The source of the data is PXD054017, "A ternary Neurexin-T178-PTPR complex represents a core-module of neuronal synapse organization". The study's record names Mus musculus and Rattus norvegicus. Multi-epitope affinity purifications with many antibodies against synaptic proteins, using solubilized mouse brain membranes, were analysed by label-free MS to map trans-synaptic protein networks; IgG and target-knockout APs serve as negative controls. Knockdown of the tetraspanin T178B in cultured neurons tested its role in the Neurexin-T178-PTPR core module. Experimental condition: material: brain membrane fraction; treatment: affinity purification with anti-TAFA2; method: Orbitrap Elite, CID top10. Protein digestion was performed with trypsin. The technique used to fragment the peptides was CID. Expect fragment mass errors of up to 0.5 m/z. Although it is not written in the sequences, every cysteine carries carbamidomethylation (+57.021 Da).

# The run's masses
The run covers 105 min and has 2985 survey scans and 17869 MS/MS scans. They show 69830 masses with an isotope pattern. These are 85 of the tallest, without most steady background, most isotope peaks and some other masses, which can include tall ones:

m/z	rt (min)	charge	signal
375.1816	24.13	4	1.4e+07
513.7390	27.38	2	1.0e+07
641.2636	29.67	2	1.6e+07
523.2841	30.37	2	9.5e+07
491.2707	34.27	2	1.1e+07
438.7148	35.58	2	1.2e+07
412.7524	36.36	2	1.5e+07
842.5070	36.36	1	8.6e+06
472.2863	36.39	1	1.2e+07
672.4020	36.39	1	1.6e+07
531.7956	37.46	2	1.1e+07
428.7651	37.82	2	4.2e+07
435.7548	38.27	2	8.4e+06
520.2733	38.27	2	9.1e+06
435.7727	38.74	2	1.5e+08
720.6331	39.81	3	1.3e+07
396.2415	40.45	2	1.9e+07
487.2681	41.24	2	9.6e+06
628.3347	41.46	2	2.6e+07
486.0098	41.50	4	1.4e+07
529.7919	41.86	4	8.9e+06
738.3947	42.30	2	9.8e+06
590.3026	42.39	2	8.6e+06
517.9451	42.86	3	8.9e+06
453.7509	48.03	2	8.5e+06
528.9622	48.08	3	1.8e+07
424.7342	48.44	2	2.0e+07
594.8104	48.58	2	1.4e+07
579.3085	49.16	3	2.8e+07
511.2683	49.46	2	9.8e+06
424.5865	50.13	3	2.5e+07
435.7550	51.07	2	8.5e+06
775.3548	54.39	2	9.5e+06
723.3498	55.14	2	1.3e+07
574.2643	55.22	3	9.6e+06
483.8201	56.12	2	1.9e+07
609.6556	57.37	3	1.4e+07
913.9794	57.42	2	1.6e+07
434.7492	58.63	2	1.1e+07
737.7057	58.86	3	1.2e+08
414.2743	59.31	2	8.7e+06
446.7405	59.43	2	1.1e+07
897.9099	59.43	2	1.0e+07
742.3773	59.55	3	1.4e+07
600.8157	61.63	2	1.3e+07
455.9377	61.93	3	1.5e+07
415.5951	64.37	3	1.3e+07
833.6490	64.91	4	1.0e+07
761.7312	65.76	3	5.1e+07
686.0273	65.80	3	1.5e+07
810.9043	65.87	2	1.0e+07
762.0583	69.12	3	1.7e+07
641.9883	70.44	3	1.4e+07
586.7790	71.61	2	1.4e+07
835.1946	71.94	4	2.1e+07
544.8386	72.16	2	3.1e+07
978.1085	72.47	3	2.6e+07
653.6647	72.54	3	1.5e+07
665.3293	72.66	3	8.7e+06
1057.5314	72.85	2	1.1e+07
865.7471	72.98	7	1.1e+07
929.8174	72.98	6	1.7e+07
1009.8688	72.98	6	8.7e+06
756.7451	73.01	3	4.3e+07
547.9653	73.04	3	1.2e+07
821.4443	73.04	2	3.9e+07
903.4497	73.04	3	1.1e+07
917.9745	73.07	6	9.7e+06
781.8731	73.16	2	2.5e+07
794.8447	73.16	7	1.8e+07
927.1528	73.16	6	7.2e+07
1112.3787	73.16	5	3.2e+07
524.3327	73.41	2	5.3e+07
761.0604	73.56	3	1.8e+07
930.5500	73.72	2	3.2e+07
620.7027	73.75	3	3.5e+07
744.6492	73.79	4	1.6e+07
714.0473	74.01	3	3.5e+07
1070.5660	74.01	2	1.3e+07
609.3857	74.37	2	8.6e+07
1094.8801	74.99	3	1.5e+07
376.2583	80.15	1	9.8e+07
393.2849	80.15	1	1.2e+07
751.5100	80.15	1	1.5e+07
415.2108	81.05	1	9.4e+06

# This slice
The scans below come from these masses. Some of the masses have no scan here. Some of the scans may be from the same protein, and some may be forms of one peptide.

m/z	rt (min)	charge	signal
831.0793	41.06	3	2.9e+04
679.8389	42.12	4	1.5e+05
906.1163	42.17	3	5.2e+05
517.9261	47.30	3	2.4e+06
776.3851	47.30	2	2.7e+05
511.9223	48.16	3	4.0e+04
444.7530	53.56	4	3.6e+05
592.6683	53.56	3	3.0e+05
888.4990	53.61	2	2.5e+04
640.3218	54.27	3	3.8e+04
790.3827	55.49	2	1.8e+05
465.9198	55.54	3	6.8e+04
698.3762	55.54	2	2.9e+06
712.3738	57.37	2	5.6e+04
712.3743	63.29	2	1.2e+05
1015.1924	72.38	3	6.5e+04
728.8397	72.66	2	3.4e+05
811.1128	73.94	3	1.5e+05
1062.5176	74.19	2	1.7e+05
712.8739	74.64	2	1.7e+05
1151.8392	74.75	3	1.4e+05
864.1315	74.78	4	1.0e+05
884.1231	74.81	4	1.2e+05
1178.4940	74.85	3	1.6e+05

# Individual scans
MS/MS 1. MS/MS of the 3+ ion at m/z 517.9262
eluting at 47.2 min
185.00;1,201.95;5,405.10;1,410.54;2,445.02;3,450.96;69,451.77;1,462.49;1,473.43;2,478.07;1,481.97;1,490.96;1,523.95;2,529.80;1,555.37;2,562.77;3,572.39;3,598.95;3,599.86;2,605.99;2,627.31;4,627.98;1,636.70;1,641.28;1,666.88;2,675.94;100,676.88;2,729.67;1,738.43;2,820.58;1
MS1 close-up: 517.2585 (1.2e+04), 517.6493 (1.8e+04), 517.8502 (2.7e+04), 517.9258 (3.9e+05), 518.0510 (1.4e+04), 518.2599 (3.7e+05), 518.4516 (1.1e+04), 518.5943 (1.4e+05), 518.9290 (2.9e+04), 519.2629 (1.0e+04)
Peak assignments: b2 (201.95), y12(3+) (450.96), y5 (572.39), y10(2+) (598.95), y11(2+) (627.31), y12-H2O(2+) (666.88), y12(2+) (675.94)
Match: SNPGSWDHVVGQIR [confident, 99%]
Protein: Synaptotagmin-7 (Syt7, A0A498WGM0)

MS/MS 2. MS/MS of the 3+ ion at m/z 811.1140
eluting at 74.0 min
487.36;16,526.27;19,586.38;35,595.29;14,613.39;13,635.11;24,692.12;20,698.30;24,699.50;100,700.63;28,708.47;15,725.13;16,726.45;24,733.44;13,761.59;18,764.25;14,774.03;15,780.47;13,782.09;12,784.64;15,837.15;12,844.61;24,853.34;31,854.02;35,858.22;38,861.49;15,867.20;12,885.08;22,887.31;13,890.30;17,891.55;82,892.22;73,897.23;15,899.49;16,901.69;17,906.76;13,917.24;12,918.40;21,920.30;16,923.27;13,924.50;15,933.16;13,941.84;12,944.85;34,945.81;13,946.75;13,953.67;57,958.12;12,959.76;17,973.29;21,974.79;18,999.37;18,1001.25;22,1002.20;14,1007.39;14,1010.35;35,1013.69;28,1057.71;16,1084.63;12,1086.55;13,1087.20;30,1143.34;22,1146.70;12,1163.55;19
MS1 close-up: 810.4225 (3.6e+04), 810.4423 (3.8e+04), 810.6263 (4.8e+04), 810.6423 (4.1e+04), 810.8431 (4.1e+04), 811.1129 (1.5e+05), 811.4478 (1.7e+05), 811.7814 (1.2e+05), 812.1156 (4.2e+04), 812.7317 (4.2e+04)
Peak assignments: y4 (487.36), b5 (526.27), y5 (586.38), b6-H2O (595.29), b6 (613.39), y12(2+) (635.11), y13(2+) (692.12), y6 (699.50), y6 iso1 (700.63), b7-H2O (708.47), b7 (726.45), y15(2+) (853.34), b16-H2O(2+) (858.22), b16(2+) (867.20), y8 (899.49), y17(2+) (953.67), b18(2+) (973.29), y18(2+) (1010.35), y9 (1013.69), y10 (1084.63), b20(2+) (1086.55), b21(2+) (1143.34), b10 (1163.55)
Match: GELLLSLCYNPSANSIIVNIIK [confident, 99%]
Protein: Synaptotagmin-7 (Syt7, A0A498WGM0)

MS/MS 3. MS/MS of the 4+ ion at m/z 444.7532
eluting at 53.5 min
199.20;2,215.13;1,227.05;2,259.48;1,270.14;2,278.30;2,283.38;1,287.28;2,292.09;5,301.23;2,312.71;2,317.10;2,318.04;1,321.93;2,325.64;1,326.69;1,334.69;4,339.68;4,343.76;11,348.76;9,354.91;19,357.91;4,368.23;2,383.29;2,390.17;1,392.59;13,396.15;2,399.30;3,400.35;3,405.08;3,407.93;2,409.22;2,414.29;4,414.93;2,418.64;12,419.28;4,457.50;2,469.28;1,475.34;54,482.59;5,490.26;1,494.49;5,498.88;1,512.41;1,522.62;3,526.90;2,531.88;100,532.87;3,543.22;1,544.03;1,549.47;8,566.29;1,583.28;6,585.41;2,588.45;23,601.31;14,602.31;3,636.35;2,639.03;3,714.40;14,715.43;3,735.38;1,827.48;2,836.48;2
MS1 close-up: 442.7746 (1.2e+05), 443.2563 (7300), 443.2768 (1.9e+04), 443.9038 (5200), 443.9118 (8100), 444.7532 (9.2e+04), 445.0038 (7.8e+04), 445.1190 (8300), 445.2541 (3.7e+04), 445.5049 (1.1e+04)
Peak assignments: b5(2+) (301.23), b6-H2O(2+) or y9-H2O(3+) (348.76), y9(3+) (354.91), y10(3+) (392.59), b3 (399.30), b7(2+) (414.29), y7(2+) (418.64), y8(2+) (475.34), y9(2+) (531.88), b5-H2O (583.28), y10(2+) (588.45), b5 (601.31), b5 iso1 (602.31), y11(2+) (639.03), b6 (714.40), b6 iso1 (715.43)
Match: LRETTIIITVMDKDK [confident, 99%]
Protein: Synaptotagmin-7 (Syt7, A0A498WGM0)

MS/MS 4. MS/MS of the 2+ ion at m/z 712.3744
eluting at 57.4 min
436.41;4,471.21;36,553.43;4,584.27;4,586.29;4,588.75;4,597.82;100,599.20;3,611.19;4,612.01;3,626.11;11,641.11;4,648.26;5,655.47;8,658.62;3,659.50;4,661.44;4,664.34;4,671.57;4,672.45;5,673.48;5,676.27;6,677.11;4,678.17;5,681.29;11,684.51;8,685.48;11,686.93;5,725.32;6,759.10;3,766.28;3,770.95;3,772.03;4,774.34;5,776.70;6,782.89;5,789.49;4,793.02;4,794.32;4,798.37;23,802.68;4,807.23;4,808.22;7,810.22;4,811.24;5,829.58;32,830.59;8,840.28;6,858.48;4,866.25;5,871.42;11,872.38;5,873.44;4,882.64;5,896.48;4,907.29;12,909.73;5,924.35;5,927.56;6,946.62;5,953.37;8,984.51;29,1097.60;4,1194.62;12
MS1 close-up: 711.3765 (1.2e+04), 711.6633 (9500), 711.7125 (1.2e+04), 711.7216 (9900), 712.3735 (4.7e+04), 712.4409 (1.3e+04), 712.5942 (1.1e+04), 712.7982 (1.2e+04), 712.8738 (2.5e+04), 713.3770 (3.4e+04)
Peak assignments: y4 (471.21), y5 (584.27), y11(2+) (597.82), b6 (626.11), y12(2+) (655.47), y6-H2O (681.29), b7 (725.32), y7 (798.37), b8 (840.28), b9 (953.37), y9 (984.51), y10 (1097.60), y11 (1194.62)
Match: NDPIGEVS[Formyl]IPLNK [fairly confident, 90%]
Protein: Synaptotagmin-7 (Syt7, A0A498WGM0)

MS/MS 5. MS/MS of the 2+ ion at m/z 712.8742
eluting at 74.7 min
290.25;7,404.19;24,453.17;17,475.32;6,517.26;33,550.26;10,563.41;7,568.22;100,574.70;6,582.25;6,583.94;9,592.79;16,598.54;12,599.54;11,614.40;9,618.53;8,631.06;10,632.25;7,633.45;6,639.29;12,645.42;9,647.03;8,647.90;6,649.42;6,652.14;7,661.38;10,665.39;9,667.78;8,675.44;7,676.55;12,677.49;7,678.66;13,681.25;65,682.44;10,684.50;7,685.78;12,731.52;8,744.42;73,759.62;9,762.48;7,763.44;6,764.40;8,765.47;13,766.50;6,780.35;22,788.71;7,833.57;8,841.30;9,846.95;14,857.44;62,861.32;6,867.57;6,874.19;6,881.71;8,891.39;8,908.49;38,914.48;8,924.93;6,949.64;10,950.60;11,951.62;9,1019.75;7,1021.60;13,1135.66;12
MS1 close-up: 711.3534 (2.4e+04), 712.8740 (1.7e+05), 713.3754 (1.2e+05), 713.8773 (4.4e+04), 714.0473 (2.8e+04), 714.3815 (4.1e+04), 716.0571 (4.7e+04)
Peak assignments: y2 (290.25), b3 (404.19), y3 (453.17), b4 (517.26), y4-H2O (550.26), y4 (568.22), y9-H2O(2+) (583.94), y9(2+) (592.79), b5 (645.42), y10(2+) (649.42), y5 (681.25), y5 iso1 (682.44), b6 (744.42), y6-H2O (762.48), y6 (780.35), b7 (857.44), y7-NH3 (891.39), y7 (908.49), y8 (1021.60), b9 (1135.66)
Match: [Formyl]-VLYLQVLDYDR [fairly confident, 90%]
Protein: Synaptotagmin-7 (Syt7, A0A498WGM0)

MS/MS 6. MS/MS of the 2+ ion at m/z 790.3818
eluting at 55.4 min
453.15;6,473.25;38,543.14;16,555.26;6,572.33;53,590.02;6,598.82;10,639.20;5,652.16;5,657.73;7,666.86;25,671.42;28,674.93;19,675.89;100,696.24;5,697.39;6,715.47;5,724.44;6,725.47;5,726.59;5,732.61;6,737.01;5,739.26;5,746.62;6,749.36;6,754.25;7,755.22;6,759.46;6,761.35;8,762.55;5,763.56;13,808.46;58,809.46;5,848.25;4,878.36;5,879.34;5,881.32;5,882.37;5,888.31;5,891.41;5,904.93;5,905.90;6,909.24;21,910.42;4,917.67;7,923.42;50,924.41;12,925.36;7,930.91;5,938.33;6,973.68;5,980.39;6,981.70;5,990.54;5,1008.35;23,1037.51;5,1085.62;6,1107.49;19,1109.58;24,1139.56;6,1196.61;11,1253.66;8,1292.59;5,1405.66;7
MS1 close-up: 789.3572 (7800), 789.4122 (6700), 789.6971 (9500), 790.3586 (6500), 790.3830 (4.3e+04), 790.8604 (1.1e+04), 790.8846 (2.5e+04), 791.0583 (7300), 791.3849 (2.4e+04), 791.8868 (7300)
Relative to scan 1, the neutral mass is about 27.99 Da heavier. Shared peaks include scan 1's y5, y10(2+) and y12(2+).
Peak assignments: b5-H2O (453.15), y4 (473.25), y5 (572.33), y10(2+) (598.82), b6-H2O (639.20), y12-H2O(2+) (666.86), y6 (671.42), y12(2+) (675.89), b7-H2O (754.25), y7 (808.46), y7 iso1 (809.46), a8 (881.32), b8-H2O (891.41), b8 (909.24), b8 iso1 (910.42), y8 (923.42), y8 iso1 (924.41), a9 (980.39), b9 (1008.35), b10 (1107.49), y9 (1109.58), y10 (1196.61), y11 (1253.66), b12 (1292.59), b13 (1405.66)
Match: [Formyl]-SNPGSWDHVVGQIR [tentative, 50%]; alternatively S[Formyl]NPGSWDHVVGQIR [doubtful, 35%]
Protein: Synaptotagmin-7 (Syt7, A0A498WGM0)

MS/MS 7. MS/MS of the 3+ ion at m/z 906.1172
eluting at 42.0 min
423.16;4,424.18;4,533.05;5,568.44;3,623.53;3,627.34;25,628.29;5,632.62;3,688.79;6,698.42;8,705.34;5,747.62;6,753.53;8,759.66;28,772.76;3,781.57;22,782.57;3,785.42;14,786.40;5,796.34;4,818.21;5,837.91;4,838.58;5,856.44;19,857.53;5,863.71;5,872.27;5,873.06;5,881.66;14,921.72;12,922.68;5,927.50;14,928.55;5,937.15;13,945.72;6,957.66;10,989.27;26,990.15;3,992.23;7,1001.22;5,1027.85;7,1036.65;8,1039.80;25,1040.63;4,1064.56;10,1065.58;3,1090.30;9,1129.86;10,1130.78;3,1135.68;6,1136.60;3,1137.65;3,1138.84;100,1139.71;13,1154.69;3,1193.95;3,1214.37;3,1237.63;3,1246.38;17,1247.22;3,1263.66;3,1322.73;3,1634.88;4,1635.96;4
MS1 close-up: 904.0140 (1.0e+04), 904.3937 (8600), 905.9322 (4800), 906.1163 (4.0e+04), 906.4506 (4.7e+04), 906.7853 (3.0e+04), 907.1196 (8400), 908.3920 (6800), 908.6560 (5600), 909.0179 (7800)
Peak assignments: b4-H2O (423.16), b4-NH3 (424.18), y12(2+) (568.44), y6 (627.34), y6 iso1 (628.29), y14(2+) (688.79), y7 (698.42), y23(3+) (759.66), y16(2+) (781.57), y8 (785.42), y8 iso1 (786.40), y17(2+) (837.91), y9 (856.44), y9 iso1 (857.53), y18(2+) (881.66), y10 (927.50), y10 iso1 (928.55), y19(2+) (945.72), b19-H2O(2+) (957.66), y20(2+) (989.27), b21-H2O(2+) (1036.65), y21(2+) (1039.80), y11 (1064.56), y11 iso1 (1065.58), y22(2+) (1090.30), y23-H2O(2+) (1129.86), y12 (1135.68), y12 iso1 (1136.60), y23(2+) (1138.84), y25(2+) (1246.38), y13 (1263.66), b13-H2O (1322.73), b16-H2O (1634.88), b16-H2O iso1 (1635.96)
Match: QPSQPTTSQSLGQLQAHAASAPGSNPR [confident, 99%]
Protein: Synaptotagmin-7 (Syt7, A0A498WGM0)

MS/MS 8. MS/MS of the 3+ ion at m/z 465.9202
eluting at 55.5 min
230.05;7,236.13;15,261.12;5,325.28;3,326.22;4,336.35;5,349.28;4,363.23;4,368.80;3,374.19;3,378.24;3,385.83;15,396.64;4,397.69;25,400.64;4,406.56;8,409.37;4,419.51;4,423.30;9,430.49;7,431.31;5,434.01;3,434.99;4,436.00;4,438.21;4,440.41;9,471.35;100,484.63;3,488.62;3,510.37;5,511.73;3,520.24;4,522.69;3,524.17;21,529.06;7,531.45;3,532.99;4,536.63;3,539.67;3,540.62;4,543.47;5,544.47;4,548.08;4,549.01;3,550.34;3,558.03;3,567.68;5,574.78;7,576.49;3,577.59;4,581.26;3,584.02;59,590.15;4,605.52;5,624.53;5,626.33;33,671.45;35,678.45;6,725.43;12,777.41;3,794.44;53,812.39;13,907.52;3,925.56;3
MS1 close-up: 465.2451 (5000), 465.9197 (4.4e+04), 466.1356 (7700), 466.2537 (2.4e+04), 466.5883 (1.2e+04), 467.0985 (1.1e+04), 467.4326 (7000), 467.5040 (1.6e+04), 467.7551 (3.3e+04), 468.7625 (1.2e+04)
Relative to scan 4, the neutral mass is about 28.00 Da lighter. Recurring here: that scan's b6, b7 and y4. Moved by the same mass, divided by the ion's charge: scan 4's b8 to 812.39, b9 to 925.56, y11(2+) to 584.02.
Peak assignments: b2 (230.05), y4(2+) (236.13), y2 (261.12), y6(2+) (336.35), y3 (374.19), y7(2+) (385.83), b8-H2O(2+) (397.69), b8(2+) (406.56), b4-NH3 (423.30), b4 (440.41), y4 (471.35), y11(2+) (584.02), b6 (626.33), y6 (671.45), b7 (725.43), b8-H2O (794.44), b8 (812.39), b9 (925.56)
Match: NDPIGEVSIPLNK [confident, 99%]
Protein: Synaptotagmin-7 (Syt7, A0A498WGM0)

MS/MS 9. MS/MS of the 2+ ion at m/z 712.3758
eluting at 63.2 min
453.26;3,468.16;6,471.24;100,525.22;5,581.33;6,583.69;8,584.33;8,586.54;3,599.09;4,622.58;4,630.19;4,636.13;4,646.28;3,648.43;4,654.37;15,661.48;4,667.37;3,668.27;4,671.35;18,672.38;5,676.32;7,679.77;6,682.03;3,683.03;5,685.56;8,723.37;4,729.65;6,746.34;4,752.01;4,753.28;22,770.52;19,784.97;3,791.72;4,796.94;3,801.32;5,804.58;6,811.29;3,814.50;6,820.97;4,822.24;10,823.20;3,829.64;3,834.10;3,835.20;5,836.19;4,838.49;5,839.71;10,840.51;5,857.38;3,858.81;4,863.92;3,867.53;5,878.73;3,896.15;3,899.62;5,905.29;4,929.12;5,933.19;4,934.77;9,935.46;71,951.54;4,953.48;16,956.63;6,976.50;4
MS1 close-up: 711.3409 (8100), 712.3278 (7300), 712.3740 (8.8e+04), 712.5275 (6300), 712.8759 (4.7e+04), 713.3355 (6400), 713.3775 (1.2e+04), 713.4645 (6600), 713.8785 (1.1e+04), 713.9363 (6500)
The same precursor as scan 4, but 6 min later. A modification may sit on another residue here, which would move the fragments between the two sites. The peaks in common include that scan's b9, y4 and y5.
Peak assignments: y4-H2O (453.26), b4 (468.16), y4 (471.24), b5 (525.22), y11(2+) (583.69), y5 (584.33), y6-NH3 or b6 (654.37), y6 (671.35), y6 iso1 (672.38), b7 (753.28), y7 (770.52), b8-H2O (822.24), b8-H2O iso1 (823.20), b9-H2O (935.46), b9 (953.48)
Match: [Formyl]-NDPIGEVSIPLNK [fairly confident, 90%]
Protein: Synaptotagmin-7 (Syt7, A0A498WGM0)

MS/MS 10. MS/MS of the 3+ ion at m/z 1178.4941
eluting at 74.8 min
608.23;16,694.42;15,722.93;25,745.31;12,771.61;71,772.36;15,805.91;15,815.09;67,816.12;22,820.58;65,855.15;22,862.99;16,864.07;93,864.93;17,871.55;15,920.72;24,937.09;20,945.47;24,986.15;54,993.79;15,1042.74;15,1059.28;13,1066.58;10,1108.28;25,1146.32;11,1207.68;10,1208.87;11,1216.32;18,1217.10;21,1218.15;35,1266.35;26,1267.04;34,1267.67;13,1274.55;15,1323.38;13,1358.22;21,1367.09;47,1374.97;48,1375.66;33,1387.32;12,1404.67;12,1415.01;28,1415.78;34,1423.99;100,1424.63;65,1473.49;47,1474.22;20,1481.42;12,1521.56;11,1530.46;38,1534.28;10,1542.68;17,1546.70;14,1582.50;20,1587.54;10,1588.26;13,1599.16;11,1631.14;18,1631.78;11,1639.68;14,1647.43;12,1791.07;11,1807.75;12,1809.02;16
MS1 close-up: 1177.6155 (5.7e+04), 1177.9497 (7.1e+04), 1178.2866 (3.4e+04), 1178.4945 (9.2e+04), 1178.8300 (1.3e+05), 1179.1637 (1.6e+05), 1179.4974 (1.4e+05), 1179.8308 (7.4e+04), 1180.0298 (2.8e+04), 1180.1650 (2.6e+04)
Peak assignments: y5 (608.23), y12-H3PO4(2+) (694.42), y13-H3PO4(2+) (722.93), y6 (745.31), y14-H3PO4(2+) or y13(2+) (771.61), y15-H3PO4(2+) (815.09), y14(2+) (820.58), y15(2+) (864.07), y16-H3PO4(2+) or b9-H2O (871.55), y16(2+) (920.72), y17-H3PO4(2+) (937.09), y8 (945.47), y17(2+) (986.15), y18(2+) (1042.74), y19(2+) or b21(2+) (1108.28), y21(2+) (1216.32), y22(2+) (1266.35), y23(2+) (1323.38), y25-H3PO4(2+) (1374.97), y25(2+) (1423.99), y26(2+) (1473.49), y13 (1542.68), b15-NH3 (1546.70), y28(2+) or b30-H3PO4(2+) (1587.54), y14 (1639.68), b17 (1807.75)
Match: SSVSDLVNSLTSEMLMLSPGS[Phospho]EEDEAHEGCSR [fairly confident, 85%]; alternatively SSVSDLVNSLTSEMLMLS[Phospho]PGSEEDEAHEGCSR [doubtful, 5%]
Protein: Synaptotagmin-7 (Syt7, A0A498WGM0)

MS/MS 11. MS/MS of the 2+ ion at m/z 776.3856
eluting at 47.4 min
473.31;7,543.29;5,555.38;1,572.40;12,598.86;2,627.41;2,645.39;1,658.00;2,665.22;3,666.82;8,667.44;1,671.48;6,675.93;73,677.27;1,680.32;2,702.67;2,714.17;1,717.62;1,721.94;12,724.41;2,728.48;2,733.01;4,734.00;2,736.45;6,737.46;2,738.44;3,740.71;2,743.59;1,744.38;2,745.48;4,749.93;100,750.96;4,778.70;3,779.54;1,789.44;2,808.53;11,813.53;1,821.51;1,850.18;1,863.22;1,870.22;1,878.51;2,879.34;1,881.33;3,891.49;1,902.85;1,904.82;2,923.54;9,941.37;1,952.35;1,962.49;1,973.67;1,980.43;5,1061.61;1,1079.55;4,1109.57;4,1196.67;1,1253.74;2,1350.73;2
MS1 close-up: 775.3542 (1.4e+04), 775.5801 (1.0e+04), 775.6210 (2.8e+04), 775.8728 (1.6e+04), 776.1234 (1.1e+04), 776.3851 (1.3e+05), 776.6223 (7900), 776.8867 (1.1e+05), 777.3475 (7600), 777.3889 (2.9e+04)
Same neutral mass as scan 1, at another charge and at about the same time. Recurring here: that scan's y5, y10(2+) and y12(2+).
Peak assignments: y4 (473.31), y5 (572.40), y10(2+) (598.86), y12-H2O(2+) (666.82), y6 (671.48), y12(2+) (675.93), y13(2+) (733.01), y7 (808.53), b8 (881.33), y8 (923.54), b9 (980.43), b10 (1079.55), y9 (1109.57), y11 (1253.74), y12 (1350.73)
Match: SNPGSWDHVVGQIR [confident, 99%]
Protein: Synaptotagmin-7 (Syt7, A0A498WGM0)

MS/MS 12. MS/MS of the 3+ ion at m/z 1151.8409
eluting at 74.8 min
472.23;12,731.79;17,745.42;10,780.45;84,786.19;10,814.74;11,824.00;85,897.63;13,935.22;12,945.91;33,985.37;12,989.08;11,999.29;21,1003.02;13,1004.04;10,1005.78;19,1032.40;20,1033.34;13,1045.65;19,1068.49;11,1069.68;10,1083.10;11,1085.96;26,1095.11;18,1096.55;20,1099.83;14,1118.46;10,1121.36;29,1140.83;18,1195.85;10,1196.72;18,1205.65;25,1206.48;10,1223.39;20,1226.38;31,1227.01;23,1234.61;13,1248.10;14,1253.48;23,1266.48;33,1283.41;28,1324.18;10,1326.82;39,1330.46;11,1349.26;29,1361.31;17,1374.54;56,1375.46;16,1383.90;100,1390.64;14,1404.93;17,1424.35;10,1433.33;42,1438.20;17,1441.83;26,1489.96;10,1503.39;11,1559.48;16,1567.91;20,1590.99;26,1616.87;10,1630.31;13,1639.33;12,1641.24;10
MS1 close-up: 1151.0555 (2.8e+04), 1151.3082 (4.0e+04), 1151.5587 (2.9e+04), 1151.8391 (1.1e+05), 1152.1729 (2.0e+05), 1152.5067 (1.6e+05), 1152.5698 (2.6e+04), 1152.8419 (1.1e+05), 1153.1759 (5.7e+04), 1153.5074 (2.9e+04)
Relative to scan 10, this peptide measures about 79.96 Da lighter. The peaks in common include scan 10's y6. Shifted by that mass, divided by the ion's charge: scan 10's y14 to 1559.48, y14(2+) to 780.45, y15(2+) to 824.00, y17(2+) to 945.91, y22(2+) to 1226.38.
Peak assignments: y13(2+) (731.79), y6 (745.42), y14(2+) (780.45), y15(2+) (824.00), y17(2+) (945.91), y22(2+) (1226.38), y23(2+) (1283.41), y24(2+) (1326.82), y25-H2O(2+) (1374.54), y25(2+) (1383.90), y26(2+) (1433.33), y27(2+) (1489.96), y14 (1559.48), y29(2+) (1590.99)
Match: SSVSDLVNSLTSEMLMLSPGSEEDEAHEGCSR [fairly confident, 90%]
Protein: Synaptotagmin-7 (Syt7, A0A498WGM0)

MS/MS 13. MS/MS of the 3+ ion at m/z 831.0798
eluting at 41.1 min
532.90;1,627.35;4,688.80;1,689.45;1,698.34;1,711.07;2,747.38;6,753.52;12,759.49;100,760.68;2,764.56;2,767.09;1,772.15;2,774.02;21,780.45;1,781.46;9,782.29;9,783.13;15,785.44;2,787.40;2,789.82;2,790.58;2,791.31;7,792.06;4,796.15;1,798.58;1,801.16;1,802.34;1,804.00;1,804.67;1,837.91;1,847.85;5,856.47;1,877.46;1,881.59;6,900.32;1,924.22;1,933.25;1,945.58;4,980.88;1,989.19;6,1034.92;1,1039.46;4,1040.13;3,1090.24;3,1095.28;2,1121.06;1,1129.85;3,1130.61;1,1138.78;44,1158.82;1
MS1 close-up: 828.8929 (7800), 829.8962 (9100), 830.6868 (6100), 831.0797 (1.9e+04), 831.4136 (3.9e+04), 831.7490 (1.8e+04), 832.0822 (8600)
Relative to scan 7, this peptide measures about 225.11 Da lighter. Shared peaks include scan 7's y16(2+), y18(2+), y19(2+), y20(2+), y21(2+), y22(2+), y23(2+) and y23(3+).
Peak assignments: y6 (627.35), y23(3+) (759.49), b15-H2O(2+) (774.02), y16(2+) (781.46), b15(2+) (783.13), y18(2+) (881.59), y19(2+) (945.58), y20(2+) (989.19), y21(2+) (1039.46), y22(2+) (1090.24), y23(2+) (1138.78)
Match: SQPTTSQSLGQLQAHAASAPGSNPR [confident, 99%]
Protein: Synaptotagmin-7 (Syt7, A0A498WGM0)

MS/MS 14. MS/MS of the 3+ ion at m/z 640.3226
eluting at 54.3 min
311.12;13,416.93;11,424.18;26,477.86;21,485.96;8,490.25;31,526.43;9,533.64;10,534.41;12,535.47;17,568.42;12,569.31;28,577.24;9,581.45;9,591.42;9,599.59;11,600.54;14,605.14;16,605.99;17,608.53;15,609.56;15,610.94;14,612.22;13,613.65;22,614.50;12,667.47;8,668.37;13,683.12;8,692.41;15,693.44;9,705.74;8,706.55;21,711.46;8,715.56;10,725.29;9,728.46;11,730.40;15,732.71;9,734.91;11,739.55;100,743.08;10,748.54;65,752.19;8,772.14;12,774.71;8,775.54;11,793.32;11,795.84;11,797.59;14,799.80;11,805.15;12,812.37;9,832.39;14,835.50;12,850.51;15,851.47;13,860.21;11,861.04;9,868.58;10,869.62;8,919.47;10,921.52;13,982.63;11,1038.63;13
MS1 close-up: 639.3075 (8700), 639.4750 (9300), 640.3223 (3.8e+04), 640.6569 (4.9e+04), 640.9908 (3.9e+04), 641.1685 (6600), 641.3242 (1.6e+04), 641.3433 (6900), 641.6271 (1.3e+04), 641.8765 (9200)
Peak assignments: b3 (311.12), b4 (424.18), y4 (490.25), b10(2+) (535.47), y11(2+) (600.54), y5 or b12-H2O(2+) (605.14), y6 (692.41), y6 iso1 (693.44), b14(2+) (715.56), y14-H2O(2+) (739.55), y14(2+) (748.54), y7 (793.32), y15(2+) (805.15), b8 (835.50), y8 (850.51)
Match: AQE[Dehydrated]LPAKDFSGTSDPFVK [tentative, 60%]; alternatively AQELPAKDFS[Dehydrated]GTSDPFVK [doubtful, 15%]; alternatively AQELPAKD[Dehydrated]FSGTSDPFVK [doubtful, 10%]
Protein: Synaptotagmin-7 (Syt7, A0A498WGM0), if the peptide is right

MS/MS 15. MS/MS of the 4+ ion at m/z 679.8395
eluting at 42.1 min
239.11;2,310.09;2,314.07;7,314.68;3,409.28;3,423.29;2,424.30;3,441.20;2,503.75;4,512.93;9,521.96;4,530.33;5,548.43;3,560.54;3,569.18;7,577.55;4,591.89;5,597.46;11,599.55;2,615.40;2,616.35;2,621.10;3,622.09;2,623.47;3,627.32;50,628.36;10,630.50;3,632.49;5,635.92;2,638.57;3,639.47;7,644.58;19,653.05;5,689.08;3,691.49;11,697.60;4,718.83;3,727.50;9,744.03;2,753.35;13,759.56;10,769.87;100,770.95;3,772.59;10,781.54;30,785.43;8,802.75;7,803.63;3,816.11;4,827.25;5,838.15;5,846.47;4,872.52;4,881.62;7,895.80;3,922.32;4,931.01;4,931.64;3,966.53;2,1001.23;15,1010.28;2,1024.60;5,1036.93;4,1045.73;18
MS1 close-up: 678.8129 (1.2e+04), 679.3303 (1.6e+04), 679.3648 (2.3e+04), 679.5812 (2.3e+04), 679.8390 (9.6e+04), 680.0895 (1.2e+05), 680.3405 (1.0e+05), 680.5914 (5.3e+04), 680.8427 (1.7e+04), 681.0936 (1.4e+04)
The same neutral mass as scan 7, at another charge and at about the same time. Recurring here: that scan's y6, y8, y14(2+), y16(2+), y17(2+), y18(2+) and y23(3+).
Peak assignments: b4 (441.20), y5 (530.33), y6 (627.32), y6 iso1 (628.36), y13(2+) (632.49), b6 (639.47), y14(2+) (689.08), b14(2+) (727.50), y15(2+) (753.35), y23(3+) (759.56), y16-H2O(2+) (772.59), y16(2+) (781.54), y8 (785.43), y17(2+) (838.15), y18(2+) (881.62), b18(2+) (931.01), b19(2+) (966.53), b20-H2O(2+) (1001.23), b21(2+) (1045.73)
Match: QPSQPTTSQSLGQLQAHAASAPGSNPR [confident, 99%]
Protein: Synaptotagmin-7 (Syt7, A0A498WGM0)

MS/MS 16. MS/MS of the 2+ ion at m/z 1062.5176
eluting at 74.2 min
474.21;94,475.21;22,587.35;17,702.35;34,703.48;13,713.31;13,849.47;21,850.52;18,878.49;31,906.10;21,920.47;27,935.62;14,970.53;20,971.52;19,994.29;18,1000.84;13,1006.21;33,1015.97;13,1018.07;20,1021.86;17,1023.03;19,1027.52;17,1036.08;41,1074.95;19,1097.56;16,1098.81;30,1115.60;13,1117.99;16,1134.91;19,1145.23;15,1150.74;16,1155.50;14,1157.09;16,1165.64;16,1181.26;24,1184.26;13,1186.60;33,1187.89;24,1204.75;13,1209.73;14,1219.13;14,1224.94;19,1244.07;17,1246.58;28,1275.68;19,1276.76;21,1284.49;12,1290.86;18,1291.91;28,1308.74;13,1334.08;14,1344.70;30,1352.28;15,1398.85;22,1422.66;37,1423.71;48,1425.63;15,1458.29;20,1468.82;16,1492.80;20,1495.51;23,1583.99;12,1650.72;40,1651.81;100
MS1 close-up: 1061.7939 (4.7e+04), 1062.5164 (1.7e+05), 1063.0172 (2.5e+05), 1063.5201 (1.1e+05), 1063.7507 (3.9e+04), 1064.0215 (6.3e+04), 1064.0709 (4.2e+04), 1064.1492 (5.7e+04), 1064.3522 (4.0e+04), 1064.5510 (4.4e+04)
Peak assignments: none made
Match: not identified

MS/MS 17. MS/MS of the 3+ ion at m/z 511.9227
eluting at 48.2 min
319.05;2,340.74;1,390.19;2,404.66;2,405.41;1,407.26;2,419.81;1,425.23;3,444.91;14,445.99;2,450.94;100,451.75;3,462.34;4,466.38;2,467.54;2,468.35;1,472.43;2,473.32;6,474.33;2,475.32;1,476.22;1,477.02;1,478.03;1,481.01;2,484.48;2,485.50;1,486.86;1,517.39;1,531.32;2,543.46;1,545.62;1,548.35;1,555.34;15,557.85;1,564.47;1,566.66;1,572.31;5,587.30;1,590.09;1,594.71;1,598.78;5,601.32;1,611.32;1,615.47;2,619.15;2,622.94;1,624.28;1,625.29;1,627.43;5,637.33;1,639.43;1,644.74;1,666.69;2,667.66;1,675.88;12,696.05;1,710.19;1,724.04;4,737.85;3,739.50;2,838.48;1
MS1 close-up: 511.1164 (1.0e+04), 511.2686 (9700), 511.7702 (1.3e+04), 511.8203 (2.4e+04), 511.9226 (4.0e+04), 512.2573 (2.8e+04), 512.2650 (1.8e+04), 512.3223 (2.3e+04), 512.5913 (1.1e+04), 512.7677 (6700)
Compared with scan 11, the neutral mass is about 18.01 Da lighter. Recurring here: that scan's y4, y5, y10(2+) and y12(2+).
Peak assignments: y7(2+) (404.66), b5-H2O (407.26), b5 (425.23), y12-H2O(3+) (444.91), y12(3+) (450.94), y8(2+) (462.34), y4 (473.32), y4 iso1 (474.33), b10(2+) (531.32), y9(2+) or y5-NH3 (555.34), y5 (572.31), y10(2+) (598.78), y11(2+) (627.43), y12(2+) (675.88), y13-H2O(2+) (724.04)
Match: S[Dehydrated]NPGSWDHVVGQIR [leaning, 80%]
Protein: Synaptotagmin-7 (Syt7, A0A498WGM0), if the peptide is right

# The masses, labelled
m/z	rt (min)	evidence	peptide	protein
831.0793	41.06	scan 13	SQPTTSQSLGQLQAHAASAPGSNPR	Syt7
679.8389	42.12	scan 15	QPSQPTTSQSLGQLQAHAASAPGSNPR	Syt7
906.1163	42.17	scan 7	QPSQPTTSQSLGQLQAHAASAPGSNPR	Syt7
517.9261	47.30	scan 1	SNPGSWDHVVGQIR	Syt7
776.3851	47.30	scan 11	SNPGSWDHVVGQIR	Syt7
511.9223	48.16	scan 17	S[Dehydrated]NPGSWDHVVGQIR (uncertain)	Syt7, if the peptide is right
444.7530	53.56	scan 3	LRETTIIITVMDKDK	Syt7
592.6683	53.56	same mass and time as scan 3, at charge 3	LRETTIIITVMDKDK	Syt7
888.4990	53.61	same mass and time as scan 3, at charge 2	LRETTIIITVMDKDK	Syt7
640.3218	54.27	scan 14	AQE[Dehydrated]LPAKDFSGTSDPFVK (uncertain)	Syt7, if the peptide is right
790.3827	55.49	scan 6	[Formyl]-SNPGSWDHVVGQIR (site uncertain)	Syt7
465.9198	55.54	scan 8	NDPIGEVSIPLNK	Syt7
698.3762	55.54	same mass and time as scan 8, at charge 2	NDPIGEVSIPLNK	Syt7
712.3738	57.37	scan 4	NDPIGEVS[Formyl]IPLNK	Syt7
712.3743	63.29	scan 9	[Formyl]-NDPIGEVSIPLNK	Syt7
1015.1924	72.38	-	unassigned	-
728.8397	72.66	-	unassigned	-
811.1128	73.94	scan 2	GELLLSLCYNPSANSIIVNIIK	Syt7
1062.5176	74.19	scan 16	unassigned	-
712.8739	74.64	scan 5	[Formyl]-VLYLQVLDYDR	Syt7
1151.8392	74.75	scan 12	SSVSDLVNSLTSEMLMLSPGSEEDEAHEGCSR	Syt7
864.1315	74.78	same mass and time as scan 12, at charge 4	SSVSDLVNSLTSEMLMLSPGSEEDEAHEGCSR	Syt7
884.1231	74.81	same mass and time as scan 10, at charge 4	SSVSDLVNSLTSEMLMLSPGS[Phospho]EEDEAHEGCSR (site uncertain)	Syt7
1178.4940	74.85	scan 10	SSVSDLVNSLTSEMLMLSPGS[Phospho]EEDEAHEGCSR (site uncertain)	Syt7

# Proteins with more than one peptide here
- Scans 1, 2, 3, 4, 5, 6, 7, 8, 9, 10, 11, 12, 13 and 15: 8 peptides of Synaptotagmin-7 (Syt7, A0A498WGM0). These scans cover residues 240-266, 292-305, 386-417, 502-512, 516-528, 552-573 and 630-644 of its 687 residues. Scans 14 and 17 may belong here too.